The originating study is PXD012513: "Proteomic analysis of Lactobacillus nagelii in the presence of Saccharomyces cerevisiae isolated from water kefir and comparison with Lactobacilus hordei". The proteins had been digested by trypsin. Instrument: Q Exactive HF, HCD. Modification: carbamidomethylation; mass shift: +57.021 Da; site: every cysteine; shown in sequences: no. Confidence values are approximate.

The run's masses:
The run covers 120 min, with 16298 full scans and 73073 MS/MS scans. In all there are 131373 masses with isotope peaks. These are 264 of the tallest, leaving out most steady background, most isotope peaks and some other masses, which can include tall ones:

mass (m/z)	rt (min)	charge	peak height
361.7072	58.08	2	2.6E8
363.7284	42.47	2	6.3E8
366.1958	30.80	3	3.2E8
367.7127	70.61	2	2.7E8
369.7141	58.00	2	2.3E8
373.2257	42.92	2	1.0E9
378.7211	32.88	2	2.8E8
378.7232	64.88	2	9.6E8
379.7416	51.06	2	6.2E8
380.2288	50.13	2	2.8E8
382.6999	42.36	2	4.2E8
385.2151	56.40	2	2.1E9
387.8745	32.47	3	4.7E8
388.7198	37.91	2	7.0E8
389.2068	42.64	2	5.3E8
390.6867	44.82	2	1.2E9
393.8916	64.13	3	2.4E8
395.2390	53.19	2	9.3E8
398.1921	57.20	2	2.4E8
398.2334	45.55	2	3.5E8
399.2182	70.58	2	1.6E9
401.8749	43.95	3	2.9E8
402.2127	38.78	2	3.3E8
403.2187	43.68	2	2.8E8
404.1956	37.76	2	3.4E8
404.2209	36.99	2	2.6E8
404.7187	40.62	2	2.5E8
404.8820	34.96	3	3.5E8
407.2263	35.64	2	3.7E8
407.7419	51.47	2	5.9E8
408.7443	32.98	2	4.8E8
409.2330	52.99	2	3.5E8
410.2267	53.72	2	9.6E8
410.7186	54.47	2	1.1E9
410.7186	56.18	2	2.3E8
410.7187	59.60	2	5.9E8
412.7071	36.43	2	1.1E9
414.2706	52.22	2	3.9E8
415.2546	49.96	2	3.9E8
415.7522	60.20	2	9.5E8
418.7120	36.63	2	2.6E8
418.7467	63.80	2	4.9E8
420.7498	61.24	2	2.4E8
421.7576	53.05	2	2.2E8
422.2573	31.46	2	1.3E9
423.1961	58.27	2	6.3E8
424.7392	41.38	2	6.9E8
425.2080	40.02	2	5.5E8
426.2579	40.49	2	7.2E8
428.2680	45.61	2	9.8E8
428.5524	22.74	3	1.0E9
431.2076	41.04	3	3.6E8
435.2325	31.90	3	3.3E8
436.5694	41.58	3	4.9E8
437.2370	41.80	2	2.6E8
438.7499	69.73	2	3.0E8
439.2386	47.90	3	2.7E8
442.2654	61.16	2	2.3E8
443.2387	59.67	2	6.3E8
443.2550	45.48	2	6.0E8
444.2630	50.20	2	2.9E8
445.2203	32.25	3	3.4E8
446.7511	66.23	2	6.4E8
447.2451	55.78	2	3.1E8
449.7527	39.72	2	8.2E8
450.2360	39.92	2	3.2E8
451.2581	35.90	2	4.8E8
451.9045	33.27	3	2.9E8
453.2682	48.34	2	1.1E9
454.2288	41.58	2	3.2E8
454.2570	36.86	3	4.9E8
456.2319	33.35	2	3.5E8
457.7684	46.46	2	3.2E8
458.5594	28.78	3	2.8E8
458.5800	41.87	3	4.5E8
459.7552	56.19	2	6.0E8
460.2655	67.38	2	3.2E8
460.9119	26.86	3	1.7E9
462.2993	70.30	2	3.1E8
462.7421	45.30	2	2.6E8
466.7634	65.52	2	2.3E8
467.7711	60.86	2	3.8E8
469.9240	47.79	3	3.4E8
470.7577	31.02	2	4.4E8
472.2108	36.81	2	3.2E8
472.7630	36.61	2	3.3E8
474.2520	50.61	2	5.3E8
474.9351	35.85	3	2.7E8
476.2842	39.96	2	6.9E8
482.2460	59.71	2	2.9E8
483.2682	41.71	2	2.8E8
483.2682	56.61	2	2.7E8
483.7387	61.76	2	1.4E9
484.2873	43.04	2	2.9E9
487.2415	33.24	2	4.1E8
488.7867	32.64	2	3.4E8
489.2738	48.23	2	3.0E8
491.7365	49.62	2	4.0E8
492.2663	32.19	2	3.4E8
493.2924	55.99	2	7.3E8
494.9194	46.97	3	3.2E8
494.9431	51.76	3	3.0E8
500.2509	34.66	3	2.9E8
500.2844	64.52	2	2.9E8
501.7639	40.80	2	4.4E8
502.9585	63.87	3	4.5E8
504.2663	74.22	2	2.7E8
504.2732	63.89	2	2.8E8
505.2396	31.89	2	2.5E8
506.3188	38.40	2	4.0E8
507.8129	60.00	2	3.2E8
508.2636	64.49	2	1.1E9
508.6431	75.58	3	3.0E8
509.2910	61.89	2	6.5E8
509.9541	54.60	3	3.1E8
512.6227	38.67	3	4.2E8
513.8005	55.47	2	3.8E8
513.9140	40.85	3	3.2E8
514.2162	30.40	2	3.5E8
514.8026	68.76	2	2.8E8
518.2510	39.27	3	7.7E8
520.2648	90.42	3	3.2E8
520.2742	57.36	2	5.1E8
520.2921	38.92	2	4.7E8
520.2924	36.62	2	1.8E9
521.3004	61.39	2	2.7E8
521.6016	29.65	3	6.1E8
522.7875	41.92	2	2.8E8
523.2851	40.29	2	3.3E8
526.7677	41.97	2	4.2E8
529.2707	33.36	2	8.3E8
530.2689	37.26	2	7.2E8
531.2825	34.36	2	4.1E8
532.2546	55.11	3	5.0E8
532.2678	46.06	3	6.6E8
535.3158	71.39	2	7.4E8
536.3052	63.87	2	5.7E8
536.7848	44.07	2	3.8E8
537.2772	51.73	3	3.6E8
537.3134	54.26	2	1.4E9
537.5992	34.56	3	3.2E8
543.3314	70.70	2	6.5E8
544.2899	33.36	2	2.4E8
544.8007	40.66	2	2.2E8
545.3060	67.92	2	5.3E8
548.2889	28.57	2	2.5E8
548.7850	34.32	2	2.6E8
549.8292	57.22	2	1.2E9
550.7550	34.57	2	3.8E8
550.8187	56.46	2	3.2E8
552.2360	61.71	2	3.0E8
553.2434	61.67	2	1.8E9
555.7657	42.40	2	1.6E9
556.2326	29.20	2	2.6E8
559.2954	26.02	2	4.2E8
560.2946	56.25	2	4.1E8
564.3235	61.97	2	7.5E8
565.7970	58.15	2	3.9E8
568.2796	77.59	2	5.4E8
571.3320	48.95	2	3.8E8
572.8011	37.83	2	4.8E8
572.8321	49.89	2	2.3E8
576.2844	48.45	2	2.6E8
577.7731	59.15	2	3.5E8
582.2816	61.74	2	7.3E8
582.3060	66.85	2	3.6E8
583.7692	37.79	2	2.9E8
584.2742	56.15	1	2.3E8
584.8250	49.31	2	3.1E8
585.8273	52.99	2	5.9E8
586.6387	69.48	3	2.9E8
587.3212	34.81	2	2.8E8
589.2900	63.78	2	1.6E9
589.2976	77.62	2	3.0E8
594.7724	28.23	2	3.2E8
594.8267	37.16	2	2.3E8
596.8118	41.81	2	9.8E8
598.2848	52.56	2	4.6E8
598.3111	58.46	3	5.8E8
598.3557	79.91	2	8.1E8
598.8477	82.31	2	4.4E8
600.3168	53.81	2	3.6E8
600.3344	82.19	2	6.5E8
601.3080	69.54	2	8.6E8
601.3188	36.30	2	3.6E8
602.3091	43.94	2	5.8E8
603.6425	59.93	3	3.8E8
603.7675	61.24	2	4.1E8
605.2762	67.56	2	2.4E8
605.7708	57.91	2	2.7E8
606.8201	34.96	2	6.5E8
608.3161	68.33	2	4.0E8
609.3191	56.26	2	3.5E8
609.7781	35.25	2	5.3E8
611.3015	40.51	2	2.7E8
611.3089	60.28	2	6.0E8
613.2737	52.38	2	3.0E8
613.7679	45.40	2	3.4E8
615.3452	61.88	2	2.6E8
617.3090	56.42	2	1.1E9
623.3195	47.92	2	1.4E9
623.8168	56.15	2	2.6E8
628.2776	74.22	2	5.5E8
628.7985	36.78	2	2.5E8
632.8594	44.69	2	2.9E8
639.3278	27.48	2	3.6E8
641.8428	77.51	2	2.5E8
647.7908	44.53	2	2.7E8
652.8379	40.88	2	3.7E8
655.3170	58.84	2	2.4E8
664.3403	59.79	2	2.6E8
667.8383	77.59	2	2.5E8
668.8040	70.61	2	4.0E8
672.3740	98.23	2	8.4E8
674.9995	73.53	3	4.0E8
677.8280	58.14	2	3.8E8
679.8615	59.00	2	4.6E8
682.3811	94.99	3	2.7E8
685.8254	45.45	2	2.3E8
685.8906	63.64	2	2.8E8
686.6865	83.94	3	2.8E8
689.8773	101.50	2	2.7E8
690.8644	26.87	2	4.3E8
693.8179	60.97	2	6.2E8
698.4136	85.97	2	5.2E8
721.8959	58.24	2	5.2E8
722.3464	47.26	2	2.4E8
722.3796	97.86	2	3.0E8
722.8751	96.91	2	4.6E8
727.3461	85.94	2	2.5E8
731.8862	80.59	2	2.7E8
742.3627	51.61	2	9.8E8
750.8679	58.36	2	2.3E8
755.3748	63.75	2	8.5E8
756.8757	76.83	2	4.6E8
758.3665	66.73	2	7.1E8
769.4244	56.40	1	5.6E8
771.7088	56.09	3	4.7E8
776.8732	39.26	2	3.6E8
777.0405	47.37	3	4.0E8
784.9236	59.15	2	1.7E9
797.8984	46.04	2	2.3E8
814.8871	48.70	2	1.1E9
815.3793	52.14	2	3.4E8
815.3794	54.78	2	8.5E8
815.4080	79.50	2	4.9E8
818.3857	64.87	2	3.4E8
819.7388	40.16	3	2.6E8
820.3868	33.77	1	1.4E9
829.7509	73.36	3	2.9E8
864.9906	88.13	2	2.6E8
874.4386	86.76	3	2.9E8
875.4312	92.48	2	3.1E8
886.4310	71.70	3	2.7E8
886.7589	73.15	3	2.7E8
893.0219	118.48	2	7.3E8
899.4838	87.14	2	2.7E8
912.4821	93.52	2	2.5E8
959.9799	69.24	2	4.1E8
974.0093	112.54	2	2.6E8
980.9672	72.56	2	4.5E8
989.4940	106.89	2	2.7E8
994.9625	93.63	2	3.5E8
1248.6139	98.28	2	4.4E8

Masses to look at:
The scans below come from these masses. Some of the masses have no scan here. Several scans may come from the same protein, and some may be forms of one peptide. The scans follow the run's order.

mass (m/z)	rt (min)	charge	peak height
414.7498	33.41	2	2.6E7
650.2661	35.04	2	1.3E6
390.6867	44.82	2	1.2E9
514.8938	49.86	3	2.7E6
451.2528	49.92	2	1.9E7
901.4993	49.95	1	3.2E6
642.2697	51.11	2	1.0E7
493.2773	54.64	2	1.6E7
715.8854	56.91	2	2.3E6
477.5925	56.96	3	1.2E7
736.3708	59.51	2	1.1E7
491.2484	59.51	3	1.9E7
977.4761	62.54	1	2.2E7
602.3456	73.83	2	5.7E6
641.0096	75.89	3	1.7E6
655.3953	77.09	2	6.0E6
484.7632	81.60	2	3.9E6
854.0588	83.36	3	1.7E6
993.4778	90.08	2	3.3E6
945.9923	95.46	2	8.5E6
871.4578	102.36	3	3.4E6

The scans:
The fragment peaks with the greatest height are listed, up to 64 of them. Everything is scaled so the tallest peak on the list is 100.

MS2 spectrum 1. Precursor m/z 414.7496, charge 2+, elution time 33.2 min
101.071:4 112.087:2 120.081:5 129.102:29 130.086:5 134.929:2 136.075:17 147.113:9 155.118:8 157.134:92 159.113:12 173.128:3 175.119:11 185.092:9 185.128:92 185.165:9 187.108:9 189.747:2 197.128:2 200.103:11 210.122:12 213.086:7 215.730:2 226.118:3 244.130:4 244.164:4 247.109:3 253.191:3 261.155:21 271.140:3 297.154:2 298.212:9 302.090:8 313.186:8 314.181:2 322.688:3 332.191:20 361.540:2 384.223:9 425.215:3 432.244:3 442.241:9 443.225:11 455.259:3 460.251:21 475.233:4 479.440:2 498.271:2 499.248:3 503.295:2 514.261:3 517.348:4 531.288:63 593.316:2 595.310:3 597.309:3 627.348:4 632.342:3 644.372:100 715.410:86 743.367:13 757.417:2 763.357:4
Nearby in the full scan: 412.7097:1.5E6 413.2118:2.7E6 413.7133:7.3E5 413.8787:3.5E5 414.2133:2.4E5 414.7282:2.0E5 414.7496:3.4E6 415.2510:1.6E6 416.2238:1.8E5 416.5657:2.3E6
Fragment annotation: 147.113 y1 +K | 261.155 y2 +N | 332.191 y3 +A | 460.251 y4 +Q | 531.288 y5 +A | 644.372 y6 +L | 322.688 y6++ | 715.410 y7 +A | 185.128 b2 +IA | 298.212 b3 +L | 129.102 y1-H2O | 130.086 y1-NH3 | 244.130 y2-NH3 | 314.181 y3-H2O | 442.241 y4-H2O | 443.225 y4-NH3 | 514.261 y5-NH3 | 627.348 y6-NH3 | 157.134 a2 | 200.103 internal AQ | 271.140 internal AQA | 313.186 internal LAQ | 384.223 internal ALAQ | 101.071 immonium Q
Assignment: IALAQANK (99%)

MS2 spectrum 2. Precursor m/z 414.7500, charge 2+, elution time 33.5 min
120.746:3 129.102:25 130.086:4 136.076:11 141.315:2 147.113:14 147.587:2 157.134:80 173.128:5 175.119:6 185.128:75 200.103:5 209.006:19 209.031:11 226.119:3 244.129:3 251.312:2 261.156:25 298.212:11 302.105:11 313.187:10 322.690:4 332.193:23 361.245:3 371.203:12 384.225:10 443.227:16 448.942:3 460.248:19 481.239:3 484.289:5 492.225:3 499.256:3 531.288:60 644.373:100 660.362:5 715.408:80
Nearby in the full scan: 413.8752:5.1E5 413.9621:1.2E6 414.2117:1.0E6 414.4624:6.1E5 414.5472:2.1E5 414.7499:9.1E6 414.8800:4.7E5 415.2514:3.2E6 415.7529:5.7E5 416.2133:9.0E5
The same precursor as scan 1 and at about the same time. Shared peaks include scan 1's y1, y2, y3, y4, y5, y6, y6++ and y7.
Fragment annotation: 147.113 y1 +K | 261.156 y2 +N | 332.193 y3 +A | 460.248 y4 +Q | 531.288 y5 +A | 644.373 y6 +L | 322.690 y6++ | 715.408 y7 +A | 185.128 b2 +IA | 298.212 b3 +L | 129.102 y1-H2O | 130.086 y1-NH3 | 244.129 y2-NH3 | 443.227 y4-NH3 | 157.134 a2 | 200.103 internal AQ | 313.187 internal LAQ | 384.225 internal ALAQ
Assignment: IALAQANK (99%)

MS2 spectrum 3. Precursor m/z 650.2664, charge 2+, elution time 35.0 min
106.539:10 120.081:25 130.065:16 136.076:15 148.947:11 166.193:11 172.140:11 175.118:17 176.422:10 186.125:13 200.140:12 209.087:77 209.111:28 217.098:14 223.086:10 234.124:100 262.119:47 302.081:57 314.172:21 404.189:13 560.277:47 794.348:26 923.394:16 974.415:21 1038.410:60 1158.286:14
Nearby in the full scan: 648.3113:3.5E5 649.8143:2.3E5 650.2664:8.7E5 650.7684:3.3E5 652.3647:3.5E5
Fragment annotation: 175.118 y1 +R | 404.189 y3 +ND | 560.277 y5 +GV | 794.348 y7 +SM[+15.9949] | 923.394 y8 +E | 1038.410 y9 +D | 262.119 b2 +NF | 974.415 y9-CH4SO | 234.124 a2 | 120.081 immonium F
Assignment: NFDESM[+15.9949]GVNDR (99%)

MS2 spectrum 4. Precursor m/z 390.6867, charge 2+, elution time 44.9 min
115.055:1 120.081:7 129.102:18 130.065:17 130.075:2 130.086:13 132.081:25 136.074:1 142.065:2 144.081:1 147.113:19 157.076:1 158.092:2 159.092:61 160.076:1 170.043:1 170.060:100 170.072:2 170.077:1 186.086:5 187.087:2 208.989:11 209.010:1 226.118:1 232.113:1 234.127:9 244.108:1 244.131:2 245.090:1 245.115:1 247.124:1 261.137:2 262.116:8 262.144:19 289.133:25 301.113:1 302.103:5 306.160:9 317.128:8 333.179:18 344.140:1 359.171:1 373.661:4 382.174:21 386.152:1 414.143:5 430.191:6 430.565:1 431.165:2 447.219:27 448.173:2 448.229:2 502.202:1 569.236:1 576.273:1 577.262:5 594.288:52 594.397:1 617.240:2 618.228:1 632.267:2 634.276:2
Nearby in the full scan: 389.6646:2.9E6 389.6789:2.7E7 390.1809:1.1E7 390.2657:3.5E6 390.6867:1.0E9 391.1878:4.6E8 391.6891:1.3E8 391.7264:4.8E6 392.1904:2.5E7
Fragment annotation: no ion series assigned
Assignment: unidentified

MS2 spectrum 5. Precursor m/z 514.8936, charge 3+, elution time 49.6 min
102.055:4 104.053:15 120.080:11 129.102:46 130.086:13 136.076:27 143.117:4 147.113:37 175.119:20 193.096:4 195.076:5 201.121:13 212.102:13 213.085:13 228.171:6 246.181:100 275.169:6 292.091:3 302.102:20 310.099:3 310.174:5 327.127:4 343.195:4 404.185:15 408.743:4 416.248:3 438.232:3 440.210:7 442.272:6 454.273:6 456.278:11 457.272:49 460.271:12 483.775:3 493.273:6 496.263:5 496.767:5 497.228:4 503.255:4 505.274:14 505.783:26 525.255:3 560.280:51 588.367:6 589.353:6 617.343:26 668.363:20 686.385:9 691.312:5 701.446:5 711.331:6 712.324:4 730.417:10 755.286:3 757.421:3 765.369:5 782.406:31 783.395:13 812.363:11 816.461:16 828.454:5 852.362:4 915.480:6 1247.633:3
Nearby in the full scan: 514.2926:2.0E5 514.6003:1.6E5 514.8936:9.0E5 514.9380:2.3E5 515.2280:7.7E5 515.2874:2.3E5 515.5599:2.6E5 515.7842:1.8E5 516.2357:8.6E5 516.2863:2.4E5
Against scan 3, the neutral mass is about 243.14 Da heavier. Recurring here: that scan's y1, y3 and y5.
Fragment annotation: 175.119 y1 +R | 404.185 y3 +ND | 503.255 y4 +V | 560.280 y5 +G | 691.312 y6 +M | 852.362 b7 | 102.055 immonium E | 104.053 immonium M | 120.080 immonium F
Assignment: MKNFDESMGVNDR (90%)

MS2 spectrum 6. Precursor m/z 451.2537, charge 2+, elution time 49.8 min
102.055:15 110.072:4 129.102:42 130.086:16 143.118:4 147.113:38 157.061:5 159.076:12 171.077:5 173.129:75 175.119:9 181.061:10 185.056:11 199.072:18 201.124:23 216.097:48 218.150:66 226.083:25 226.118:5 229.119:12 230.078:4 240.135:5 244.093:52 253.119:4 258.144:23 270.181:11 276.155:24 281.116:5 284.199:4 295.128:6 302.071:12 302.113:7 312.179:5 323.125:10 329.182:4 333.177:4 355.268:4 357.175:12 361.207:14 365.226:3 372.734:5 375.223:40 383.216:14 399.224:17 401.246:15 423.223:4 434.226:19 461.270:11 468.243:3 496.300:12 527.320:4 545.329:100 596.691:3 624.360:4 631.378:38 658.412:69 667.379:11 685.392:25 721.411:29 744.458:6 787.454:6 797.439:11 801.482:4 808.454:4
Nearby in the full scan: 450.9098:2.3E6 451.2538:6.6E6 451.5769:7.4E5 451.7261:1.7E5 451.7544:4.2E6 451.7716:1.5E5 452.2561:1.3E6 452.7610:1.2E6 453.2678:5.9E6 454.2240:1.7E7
Fragment annotation: 147.113 y1 +K | 276.155 y2 +E | 375.223 y3 +V | 545.329 y5 +GI | 658.412 y6 +L | 787.454 y7 +E | 244.093 b2 +NE | 357.175 b3 +L | 129.102 y1-H2O | 130.086 y1-NH3 | 258.144 y2-H2O | 527.320 y5-H2O | 226.083 b2-H2O | 216.097 a2 | 329.182 a3 | 201.124 internal VE-CO | 229.119 internal VE | 270.181 internal GIV | 284.199 internal LGI | 399.224 internal GIVE | 102.055 immonium E
Assignment: NELGIVEK (99%)

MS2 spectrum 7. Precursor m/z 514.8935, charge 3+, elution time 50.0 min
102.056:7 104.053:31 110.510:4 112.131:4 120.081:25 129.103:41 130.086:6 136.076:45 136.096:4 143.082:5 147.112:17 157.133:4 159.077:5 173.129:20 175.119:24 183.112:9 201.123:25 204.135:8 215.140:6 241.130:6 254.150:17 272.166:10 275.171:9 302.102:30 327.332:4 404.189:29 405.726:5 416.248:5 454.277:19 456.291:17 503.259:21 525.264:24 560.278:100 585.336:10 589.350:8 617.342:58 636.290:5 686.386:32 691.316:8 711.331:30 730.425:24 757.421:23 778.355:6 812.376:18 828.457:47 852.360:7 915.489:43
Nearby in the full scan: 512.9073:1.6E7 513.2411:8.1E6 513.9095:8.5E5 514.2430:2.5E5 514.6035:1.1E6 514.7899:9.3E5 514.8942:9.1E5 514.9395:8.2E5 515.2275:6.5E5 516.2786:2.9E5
Same precursor as scan 5 and at about the same time. Recurring here: that scan's b7, y1, y3, y4, y5 and y6.
Fragment annotation: 175.119 y1 +R | 404.189 y3 +ND | 503.259 y4 +V | 560.278 y5 +G | 691.316 y6 +M | 778.355 y7 +S | 636.290 b5 | 852.360 b7 +ES | 102.056 immonium E | 104.053 immonium M | 120.081 immonium F
Assignment: MKNFDESMGVNDR (99%)

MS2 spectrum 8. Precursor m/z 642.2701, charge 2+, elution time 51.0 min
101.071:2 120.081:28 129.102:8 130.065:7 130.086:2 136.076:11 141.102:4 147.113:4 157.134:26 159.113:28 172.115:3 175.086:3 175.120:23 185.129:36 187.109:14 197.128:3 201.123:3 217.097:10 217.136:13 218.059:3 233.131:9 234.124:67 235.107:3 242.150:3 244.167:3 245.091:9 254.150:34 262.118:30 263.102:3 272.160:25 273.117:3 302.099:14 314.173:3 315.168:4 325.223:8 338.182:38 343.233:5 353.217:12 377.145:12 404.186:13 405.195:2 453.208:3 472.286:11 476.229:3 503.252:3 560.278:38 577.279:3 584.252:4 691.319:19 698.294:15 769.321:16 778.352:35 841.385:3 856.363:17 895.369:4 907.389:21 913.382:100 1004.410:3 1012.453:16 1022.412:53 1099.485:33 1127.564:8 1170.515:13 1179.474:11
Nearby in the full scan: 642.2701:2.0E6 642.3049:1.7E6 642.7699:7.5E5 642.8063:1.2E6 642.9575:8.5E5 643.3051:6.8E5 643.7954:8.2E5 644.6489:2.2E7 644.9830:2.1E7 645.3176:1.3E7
Relative to scan 3, this peptide measures about 15.99 Da lighter. Shared peaks include scan 3's b2, y1, y3 and y5. Shifted by that mass: that scan's y7 to 778.352, y8 to 907.389, y9 to 1022.412.
Fragment annotation: 175.120 y1 +R | 404.186 y3 +ND | 503.252 y4 +V | 560.278 y5 +G | 691.319 y6 +M | 778.352 y7 +S | 907.389 y8 +E | 1022.412 y9 +D | 262.118 b2 +NF | 377.145 b3 +D | 273.117 y2-NH3 | 1004.410 y9-H2O | 245.091 b2-NH3 | 234.124 a2 | 120.081 immonium F
Assignment: NFDESMGVNDR (99%)
Probable second peptide in the scan: IASVGSANMDYR (2+, m/z 642.31): 185.129 b2 | 272.160 b3 | 338.182 y2 | 453.208 y3 | 584.252 y4 | 698.294 y5 | 856.363 y7 | 913.382 y8 | 1012.453 y9 | 1099.485 y10 | 1170.515 y11

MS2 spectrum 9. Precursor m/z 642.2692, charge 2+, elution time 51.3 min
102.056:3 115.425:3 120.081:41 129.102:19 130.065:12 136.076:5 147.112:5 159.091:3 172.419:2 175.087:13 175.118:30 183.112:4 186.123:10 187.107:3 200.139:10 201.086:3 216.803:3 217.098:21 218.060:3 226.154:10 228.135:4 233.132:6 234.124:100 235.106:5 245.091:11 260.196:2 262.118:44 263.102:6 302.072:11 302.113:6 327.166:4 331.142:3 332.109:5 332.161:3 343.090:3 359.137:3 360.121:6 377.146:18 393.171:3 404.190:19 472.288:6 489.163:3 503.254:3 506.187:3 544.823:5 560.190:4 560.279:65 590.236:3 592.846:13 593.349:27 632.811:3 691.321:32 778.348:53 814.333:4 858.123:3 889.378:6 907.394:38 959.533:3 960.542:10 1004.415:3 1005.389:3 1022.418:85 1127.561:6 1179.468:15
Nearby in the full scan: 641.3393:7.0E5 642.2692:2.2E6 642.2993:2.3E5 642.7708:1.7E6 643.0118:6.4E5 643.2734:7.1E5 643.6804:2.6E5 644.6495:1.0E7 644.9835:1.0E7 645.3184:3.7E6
The same precursor as scan 8 and at about the same time. The peaks in common include that scan's y1, y3, y4, y5, y6, y7, y8 and y9.
Fragment annotation: 175.118 y1 +R | 404.190 y3 +ND | 503.254 y4 +V | 560.279 y5 +G | 691.321 y6 +M | 778.348 y7 +S | 907.394 y8 +E | 1022.418 y9 +D | 262.118 b2 +NF | 377.146 b3 +D | 506.187 b4 +E | 889.378 y8-H2O | 1004.415 y9-H2O | 1005.389 y9-NH3 | 245.091 b2-NH3 | 359.137 b3-H2O | 360.121 b3-NH3 | 489.163 b4-NH3 | 234.124 a2 | 235.106 internal FD-CO | 263.102 internal FD | 332.109 internal DES | 102.056 immonium E | 120.081 immonium F
Assignment: NFDESMGVNDR (99%)

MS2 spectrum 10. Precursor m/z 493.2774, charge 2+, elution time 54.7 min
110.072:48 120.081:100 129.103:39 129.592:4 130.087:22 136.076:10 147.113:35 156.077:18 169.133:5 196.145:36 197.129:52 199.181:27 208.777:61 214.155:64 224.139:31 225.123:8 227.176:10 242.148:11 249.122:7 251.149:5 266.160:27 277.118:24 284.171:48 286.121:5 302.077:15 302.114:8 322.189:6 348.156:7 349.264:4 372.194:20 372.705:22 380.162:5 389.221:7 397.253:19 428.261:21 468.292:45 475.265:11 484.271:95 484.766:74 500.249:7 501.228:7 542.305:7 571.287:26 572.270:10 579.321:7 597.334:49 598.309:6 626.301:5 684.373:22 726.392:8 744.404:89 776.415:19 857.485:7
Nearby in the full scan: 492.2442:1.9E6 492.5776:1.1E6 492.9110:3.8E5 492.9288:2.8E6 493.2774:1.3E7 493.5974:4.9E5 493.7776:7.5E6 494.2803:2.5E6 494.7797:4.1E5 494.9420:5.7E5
Fragment annotation: 147.113 y1 +K | 284.171 y2 +H | 397.253 y3 +L | 468.292 y4 +A | 597.334 y5 +E | 744.404 y6 +F | 372.705 y6++ | 857.485 y7 +L | 242.148 b2 +QL | 389.221 b3 +F | 129.103 y1-H2O | 130.087 y1-NH3 | 266.160 y2-H2O | 579.321 y5-H2O | 726.392 y6-H2O | 224.139 b2-H2O | 225.123 b2-NH3 | 372.194 b3-NH3 | 500.249 b4-H2O | 501.228 b4-NH3 | 571.287 b5-H2O | 572.270 b5-NH3 | 684.373 b6-H2O | 214.155 a2 | 484.271 precursor-H2O++ | 484.766 precursor-NH3++ | 249.122 internal FE-CO | 251.149 internal LH | 277.118 internal FE | 322.189 internal ALH | 348.156 internal FEA | 110.072 immonium H | 120.081 immonium F
Assignment: QLFEALHK (99%)

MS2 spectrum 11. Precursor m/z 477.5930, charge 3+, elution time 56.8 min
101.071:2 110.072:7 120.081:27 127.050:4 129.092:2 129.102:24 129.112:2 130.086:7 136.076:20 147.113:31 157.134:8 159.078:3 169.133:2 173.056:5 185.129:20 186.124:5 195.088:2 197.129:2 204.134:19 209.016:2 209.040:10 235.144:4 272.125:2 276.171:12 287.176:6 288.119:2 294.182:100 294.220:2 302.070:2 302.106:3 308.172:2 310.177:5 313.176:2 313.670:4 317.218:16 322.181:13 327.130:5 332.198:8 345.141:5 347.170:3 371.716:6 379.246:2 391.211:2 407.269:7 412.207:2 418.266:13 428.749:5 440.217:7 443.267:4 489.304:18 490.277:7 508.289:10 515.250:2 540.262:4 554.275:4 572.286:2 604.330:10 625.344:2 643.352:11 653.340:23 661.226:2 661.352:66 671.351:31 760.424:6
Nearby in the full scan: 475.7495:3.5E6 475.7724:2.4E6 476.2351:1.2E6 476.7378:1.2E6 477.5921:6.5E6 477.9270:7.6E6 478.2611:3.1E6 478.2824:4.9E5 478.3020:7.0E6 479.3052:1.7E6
Fragment annotation: 147.113 y1 +K | 204.134 y2 +G | 317.218 y3 +L | 418.266 y4 +T | 489.304 y5 +A | 604.330 y6 +D | 661.352 y7 +G | 760.424 y8 +V | 508.289 b5 | 671.351 b6 +Y | 130.086 y1-NH3 | 186.124 y2-H2O | 490.277 b5-H2O | 653.340 b6-H2O | 129.102 a2 | 643.352 a6 | 173.056 internal GD | 195.088 internal GH | 272.125 internal VGD | 288.119 internal DAT | 308.172 internal GHL | 345.141 internal GDAT | 110.072 immonium H | 136.076 immonium Y
Assignment: VGHLTYVGDATLGK (99%)

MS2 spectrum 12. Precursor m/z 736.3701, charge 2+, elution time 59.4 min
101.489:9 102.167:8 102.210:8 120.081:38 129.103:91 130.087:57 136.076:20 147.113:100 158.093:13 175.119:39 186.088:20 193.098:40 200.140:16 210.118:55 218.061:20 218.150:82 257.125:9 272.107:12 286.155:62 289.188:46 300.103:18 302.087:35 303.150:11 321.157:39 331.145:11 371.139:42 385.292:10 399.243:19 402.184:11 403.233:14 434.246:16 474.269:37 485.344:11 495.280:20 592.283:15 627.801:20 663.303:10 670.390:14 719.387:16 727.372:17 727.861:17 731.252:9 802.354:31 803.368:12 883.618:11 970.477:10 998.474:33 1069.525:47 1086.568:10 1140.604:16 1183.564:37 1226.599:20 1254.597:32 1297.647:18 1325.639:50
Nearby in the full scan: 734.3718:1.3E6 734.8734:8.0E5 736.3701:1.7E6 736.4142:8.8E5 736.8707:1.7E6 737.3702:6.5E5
Fragment annotation: 147.113 y1 +K | 218.150 y2 +A | 289.188 y3 +A | 403.233 y4 +N | 474.269 y5 +A | 670.390 y7 +PV | 495.280 y9++ +RY | 802.354 b6 | 998.474 b8 +PV | 1069.525 b9 +A | 1183.564 b10 +N | 592.283 b10++ | 1254.597 b11 +A | 627.801 b11++ | 1325.639 b12 +A | 129.103 y1-H2O | 130.087 y1-NH3 | 200.140 y2-H2O | 1086.568 y10-H2O | 193.098 a2 | 970.477 a8 | 1226.599 a11 | 727.372 precursor-H2O++ | 727.861 precursor-NH3++ | 158.093 internal AN-CO | 186.088 internal AN | 257.125 internal ANA | 120.081 immonium F | 136.076 immonium Y
Assignment: GYFDRYPVANAAK (99%)

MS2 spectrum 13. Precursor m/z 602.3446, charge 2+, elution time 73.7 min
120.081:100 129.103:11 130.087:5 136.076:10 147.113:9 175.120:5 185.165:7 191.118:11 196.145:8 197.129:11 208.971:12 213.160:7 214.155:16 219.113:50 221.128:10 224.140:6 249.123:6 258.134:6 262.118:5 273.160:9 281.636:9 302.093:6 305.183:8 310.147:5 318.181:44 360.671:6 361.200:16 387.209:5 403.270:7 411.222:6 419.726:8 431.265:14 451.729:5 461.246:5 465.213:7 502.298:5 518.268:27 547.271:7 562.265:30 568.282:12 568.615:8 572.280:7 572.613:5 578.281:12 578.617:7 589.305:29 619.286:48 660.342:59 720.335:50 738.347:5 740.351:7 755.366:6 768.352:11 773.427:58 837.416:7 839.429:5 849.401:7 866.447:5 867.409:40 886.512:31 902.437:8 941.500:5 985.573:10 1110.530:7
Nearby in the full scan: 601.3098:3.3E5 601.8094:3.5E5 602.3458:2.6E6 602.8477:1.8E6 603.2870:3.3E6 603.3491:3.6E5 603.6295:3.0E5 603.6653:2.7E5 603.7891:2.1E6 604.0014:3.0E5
Fragment annotation: 175.120 y1 +R | 461.246 y4 +QGT | 518.268 y5 +G | 589.305 y6 +A | 660.342 y7 +A | 773.427 y8 +L | 886.512 y9 +I | 985.573 y10 +V | 219.113 b2 +FA | 318.181 b3 +V | 431.265 b4 +I | 572.280 y6-NH3 | 191.118 a2 | 403.270 a4 | 185.165 internal VI-CO | 213.160 internal VI | 120.081 immonium F
Assignment: FAVILAAGQGTR (99%)

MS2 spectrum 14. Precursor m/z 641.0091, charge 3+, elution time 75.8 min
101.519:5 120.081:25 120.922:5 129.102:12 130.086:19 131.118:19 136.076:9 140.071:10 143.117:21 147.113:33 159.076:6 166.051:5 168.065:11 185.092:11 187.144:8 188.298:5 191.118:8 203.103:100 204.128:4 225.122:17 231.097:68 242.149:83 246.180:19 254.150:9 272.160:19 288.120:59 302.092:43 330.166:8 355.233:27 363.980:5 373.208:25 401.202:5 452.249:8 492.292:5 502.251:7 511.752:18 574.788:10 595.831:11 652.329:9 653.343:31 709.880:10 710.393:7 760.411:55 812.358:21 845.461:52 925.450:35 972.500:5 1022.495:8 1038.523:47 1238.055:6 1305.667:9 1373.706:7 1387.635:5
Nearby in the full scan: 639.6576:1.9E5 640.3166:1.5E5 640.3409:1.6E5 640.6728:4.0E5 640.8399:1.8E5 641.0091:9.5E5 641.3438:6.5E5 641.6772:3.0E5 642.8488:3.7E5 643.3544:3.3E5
Fragment annotation: no ion series assigned
Assignment: unidentified

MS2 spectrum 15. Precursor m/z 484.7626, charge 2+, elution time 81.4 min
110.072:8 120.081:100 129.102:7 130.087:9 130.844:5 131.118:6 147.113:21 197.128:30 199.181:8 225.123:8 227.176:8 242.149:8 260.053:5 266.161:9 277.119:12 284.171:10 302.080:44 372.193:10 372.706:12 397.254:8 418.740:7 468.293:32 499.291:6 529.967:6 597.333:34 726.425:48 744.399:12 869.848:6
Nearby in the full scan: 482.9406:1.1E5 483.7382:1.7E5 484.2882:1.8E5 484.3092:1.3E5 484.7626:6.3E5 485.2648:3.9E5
Relative to scan 10, the neutral mass is about 17.03 Da lighter. The peaks in common include scan 10's y1, y2, y3, y4, y5, y6 and y6++. Shifted by that mass: that scan's b2 to 225.123, b3 to 372.193.
Fragment annotation: 147.113 y1 +K | 284.171 y2 +H | 397.254 y3 +L | 468.293 y4 +A | 597.333 y5 +E | 744.399 y6 +F | 372.706 y6++ | 225.123 b2 +[-17.0265]-QL | 372.193 b3 +F | 129.102 y1-H2O | 130.087 y1-NH3 | 266.161 y2-H2O | 197.128 a2 | 277.119 internal FE | 110.072 immonium H | 120.081 immonium F
Assignment: [-17.0265]-QLFEALHK (99%)

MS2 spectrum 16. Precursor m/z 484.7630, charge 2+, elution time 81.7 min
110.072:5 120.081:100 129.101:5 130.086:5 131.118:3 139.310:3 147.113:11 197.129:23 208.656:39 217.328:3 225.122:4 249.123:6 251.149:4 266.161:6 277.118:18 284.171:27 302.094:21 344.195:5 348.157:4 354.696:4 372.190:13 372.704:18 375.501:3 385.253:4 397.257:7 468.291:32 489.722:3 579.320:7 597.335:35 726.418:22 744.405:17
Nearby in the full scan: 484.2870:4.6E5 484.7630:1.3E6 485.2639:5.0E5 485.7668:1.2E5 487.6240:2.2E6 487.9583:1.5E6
Same precursor as scan 15 and at about the same time. Shared peaks include scan 15's b3, y1, y2, y3, y4, y5, y6 and y6++.
Fragment annotation: 147.113 y1 +K | 284.171 y2 +H | 397.257 y3 +L | 468.291 y4 +A | 597.335 y5 +E | 744.405 y6 +F | 372.704 y6++ | 225.122 b2 +[-17.0265]-QL | 372.190 b3 +F | 129.101 y1-H2O | 130.086 y1-NH3 | 266.161 y2-H2O | 579.320 y5-H2O | 197.129 a2 | 344.195 a3 | 249.123 internal FE-CO | 251.149 internal LH | 277.118 internal FE | 348.157 internal FEA | 110.072 immonium H | 120.081 immonium F
Assignment: [-17.0265]-QLFEALHK (99%)

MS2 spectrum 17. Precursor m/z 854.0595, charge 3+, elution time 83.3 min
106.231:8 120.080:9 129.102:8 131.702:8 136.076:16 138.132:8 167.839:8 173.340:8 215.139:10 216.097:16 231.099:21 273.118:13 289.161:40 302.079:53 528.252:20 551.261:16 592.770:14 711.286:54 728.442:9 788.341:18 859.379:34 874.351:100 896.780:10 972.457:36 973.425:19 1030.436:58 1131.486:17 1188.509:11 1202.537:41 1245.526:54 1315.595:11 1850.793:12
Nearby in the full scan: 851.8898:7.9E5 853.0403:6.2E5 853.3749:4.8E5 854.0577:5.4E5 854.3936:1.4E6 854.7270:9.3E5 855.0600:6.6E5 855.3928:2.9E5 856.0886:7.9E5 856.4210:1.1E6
Fragment annotation: 289.161 y2 +NR | 551.261 y4 +FD | 711.286 y5 +C | 874.351 y6 +Y | 973.425 y7 +V | 1030.436 y8 +G | 1131.486 y9 +T | 1245.526 y10 +N | 788.341 b7 | 859.379 b8 +A | 972.457 b9 +I | 1202.537 b11 +TE | 528.252 b10-H2O++ | 592.770 b11-H2O++ | 273.118 a3 | 215.139 internal IT | 216.097 internal NT | 231.099 internal ET | 120.080 immonium F | 136.076 immonium Y
Assignment: DANEKETAITEINTGVYCFDNR (99%)

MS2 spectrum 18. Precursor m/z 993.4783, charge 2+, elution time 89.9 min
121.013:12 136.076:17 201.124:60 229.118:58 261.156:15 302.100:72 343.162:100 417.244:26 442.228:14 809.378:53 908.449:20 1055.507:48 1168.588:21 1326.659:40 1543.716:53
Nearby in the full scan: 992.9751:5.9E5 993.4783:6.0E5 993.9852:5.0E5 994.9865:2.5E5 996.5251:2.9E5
Fragment annotation: 261.156 y2 +NK | 417.244 y4 +GV | 809.378 y7 +NYD | 908.449 y8 +V | 1055.507 y9 +F | 1168.588 y10 +I | 1326.659 y12 +GT | 1543.716 y14 +GC | 229.118 b2 +DI | 343.162 b3 +N | 442.228 b4 +V | 201.124 a2 | 136.076 immonium Y
Assignment: DINVGCGTIFVNYDGVNK selected as M+1 (99%)

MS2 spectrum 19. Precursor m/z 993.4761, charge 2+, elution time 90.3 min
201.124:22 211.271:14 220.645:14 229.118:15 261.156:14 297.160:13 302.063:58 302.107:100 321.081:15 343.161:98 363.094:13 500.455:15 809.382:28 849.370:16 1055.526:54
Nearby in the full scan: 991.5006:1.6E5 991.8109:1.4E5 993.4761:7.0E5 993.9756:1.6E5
Fragment annotation: 261.156 y2 +NK | 809.382 y7 | 1055.526 y9 +FV | 229.118 b2 +DI | 343.161 b3 +N | 201.124 a2
Assignment: DINVGCGTIFVNYDGVNK selected as M+1 (90%)

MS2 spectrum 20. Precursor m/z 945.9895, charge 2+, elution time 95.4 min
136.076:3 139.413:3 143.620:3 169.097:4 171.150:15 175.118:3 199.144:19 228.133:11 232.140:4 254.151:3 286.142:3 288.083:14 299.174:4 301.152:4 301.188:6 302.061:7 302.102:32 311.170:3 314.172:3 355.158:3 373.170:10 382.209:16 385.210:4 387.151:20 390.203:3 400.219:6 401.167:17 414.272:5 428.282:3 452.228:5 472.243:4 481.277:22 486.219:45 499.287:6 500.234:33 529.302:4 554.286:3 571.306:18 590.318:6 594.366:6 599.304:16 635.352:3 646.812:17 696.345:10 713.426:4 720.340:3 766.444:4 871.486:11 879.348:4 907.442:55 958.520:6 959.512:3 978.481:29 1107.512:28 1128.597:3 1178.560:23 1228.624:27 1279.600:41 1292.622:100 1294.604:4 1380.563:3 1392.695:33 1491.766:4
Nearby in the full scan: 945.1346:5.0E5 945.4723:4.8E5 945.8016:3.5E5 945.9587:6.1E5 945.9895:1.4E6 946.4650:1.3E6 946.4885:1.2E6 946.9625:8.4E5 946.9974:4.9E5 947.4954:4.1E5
Fragment annotation: 175.118 y1 +R | 232.140 y2 +G | 452.228 y4 +GY | 599.304 y5 +F | 696.345 y6 +P | 907.442 y8 +PN | 978.481 y9 +A | 1107.512 y10 +E | 1178.560 y11 +A | 1279.600 y12 +T | 1392.695 y13 +L | 1491.766 y14 +V | 228.133 b3 +GAV | 299.174 b4 +A | 400.219 b5 +T | 499.287 b6 +V | 713.426 b8 +LT | 382.209 b5-H2O | 481.277 b6-H2O | 594.366 b7-H2O | 766.444 b9-H2O | 169.097 internal AP | 373.170 internal TAEA | 136.076 immonium Y
Assignment: GAVATVLTAEAPNPFGYGR (99%)
Probable second peptide in the scan: VVDGDIPDGYM[+15.9949]ALDIGPK (2+, m/z 945.96): 199.144 b2 | 301.188 y3 | 314.172 b3 | 414.272 y4 | 486.219 b5 | 529.302 y5 | 1292.622 y12

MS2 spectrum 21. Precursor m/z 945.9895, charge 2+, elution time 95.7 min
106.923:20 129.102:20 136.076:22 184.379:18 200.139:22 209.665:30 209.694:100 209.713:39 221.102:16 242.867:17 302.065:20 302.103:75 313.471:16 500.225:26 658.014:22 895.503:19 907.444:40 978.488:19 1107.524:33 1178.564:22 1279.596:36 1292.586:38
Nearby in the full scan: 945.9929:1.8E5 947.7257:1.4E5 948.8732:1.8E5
Same precursor as scan 20 and at about the same time. Shared peaks include that scan's y8, y9, y10, y11 and y12.
Fragment annotation: 907.444 y8 | 978.488 y9 +A | 1107.524 y10 +E | 1178.564 y11 +A | 1279.596 y12 +T | 200.139 a3 | 136.076 immonium Y
Assignment: GAVATVLTAEAPNPFGYGR (90%)

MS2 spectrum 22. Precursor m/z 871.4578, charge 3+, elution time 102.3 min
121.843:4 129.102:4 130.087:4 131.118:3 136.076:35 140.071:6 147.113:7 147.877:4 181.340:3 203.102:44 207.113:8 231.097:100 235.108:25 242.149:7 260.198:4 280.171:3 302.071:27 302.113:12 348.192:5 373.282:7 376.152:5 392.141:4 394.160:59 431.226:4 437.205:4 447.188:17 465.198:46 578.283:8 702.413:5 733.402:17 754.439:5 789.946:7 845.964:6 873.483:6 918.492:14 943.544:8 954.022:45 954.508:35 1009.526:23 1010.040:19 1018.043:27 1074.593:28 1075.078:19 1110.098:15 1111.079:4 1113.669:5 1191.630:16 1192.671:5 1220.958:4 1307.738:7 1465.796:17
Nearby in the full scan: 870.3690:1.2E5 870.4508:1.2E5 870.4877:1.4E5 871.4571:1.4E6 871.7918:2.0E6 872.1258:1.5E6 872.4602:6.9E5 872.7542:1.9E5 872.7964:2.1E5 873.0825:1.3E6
Fragment annotation: 147.113 y1 +K | 260.198 y2 +L | 373.282 y3 +L | 702.413 y6 +AEE | 943.544 y8 +LQ | 1113.669 y10 +AV | 1307.738 y12 +GH | 1465.796 y14 +GT | 733.402 y14++ | 789.946 y15++ +L | 918.492 y17++ +EQ | 954.022 y18++ +A | 1018.043 y19++ +Q | 1074.593 y20++ +L | 1110.098 y21++ +A | 1191.630 y22++ +Y | 231.097 b2 +TE | 394.160 b3 +Y | 465.198 b4 +A | 578.283 b5 +L | 129.102 y1-H2O | 130.087 y1-NH3 | 1009.526 y19-NH3++ | 376.152 b3-H2O | 447.188 b4-H2O | 203.102 a2 | 437.205 a4 | 207.113 internal YA-CO | 235.108 internal YA | 242.149 internal LQ | 348.192 internal YAL | 136.076 immonium Y
Assignment: TEYALQAEQLGTGHAVLQAEELLK (99%)

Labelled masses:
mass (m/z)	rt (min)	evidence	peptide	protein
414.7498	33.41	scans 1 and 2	IALAQANK	glmU
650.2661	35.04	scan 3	NFDESM[+15.9949]GVNDR	glmU
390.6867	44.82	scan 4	no label	-
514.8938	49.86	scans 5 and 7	MKNFDESMGVNDR	glmU
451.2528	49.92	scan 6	NELGIVEK	glmU
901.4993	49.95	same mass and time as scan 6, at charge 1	NELGIVEK	glmU
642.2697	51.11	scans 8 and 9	NFDESMGVNDR	glmU
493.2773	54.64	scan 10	QLFEALHK	glmU
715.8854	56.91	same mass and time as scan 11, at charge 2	VGHLTYVGDATLGK	glmU
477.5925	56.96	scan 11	VGHLTYVGDATLGK	glmU
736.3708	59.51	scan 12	GYFDRYPVANAAK	glmU
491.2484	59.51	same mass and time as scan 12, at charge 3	GYFDRYPVANAAK	glmU
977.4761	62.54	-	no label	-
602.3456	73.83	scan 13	FAVILAAGQGTR	glmU
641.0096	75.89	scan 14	no label	-
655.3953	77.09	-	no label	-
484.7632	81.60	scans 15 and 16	[-17.0265]-QLFEALHK	glmU
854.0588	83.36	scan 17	DANEKETAITEINTGVYCFDNR	glmU
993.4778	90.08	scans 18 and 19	DINVGCGTIFVNYDGVNK selected as M+1	glmU
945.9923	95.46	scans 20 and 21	GAVATVLTAEAPNPFGYGR	glmU
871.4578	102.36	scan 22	TEYALQAEQLGTGHAVLQAEELLK	glmU

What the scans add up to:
- Scans 1, 2, 3, 5, 6, 7, 8, 9, 10, 11, 12, 13, 15, 16, 17, 18, 19, 20, 21 and 22: 12 peptides of Bifunctional protein GlmU (glmU, A0A3S6QMT3, Liquorilactobacillus hordei). These scans cover residues 5-16, 68-91, 123-141, 145-152, 158-187, 218-238, 361-392 and 448-460 of its 467 residues.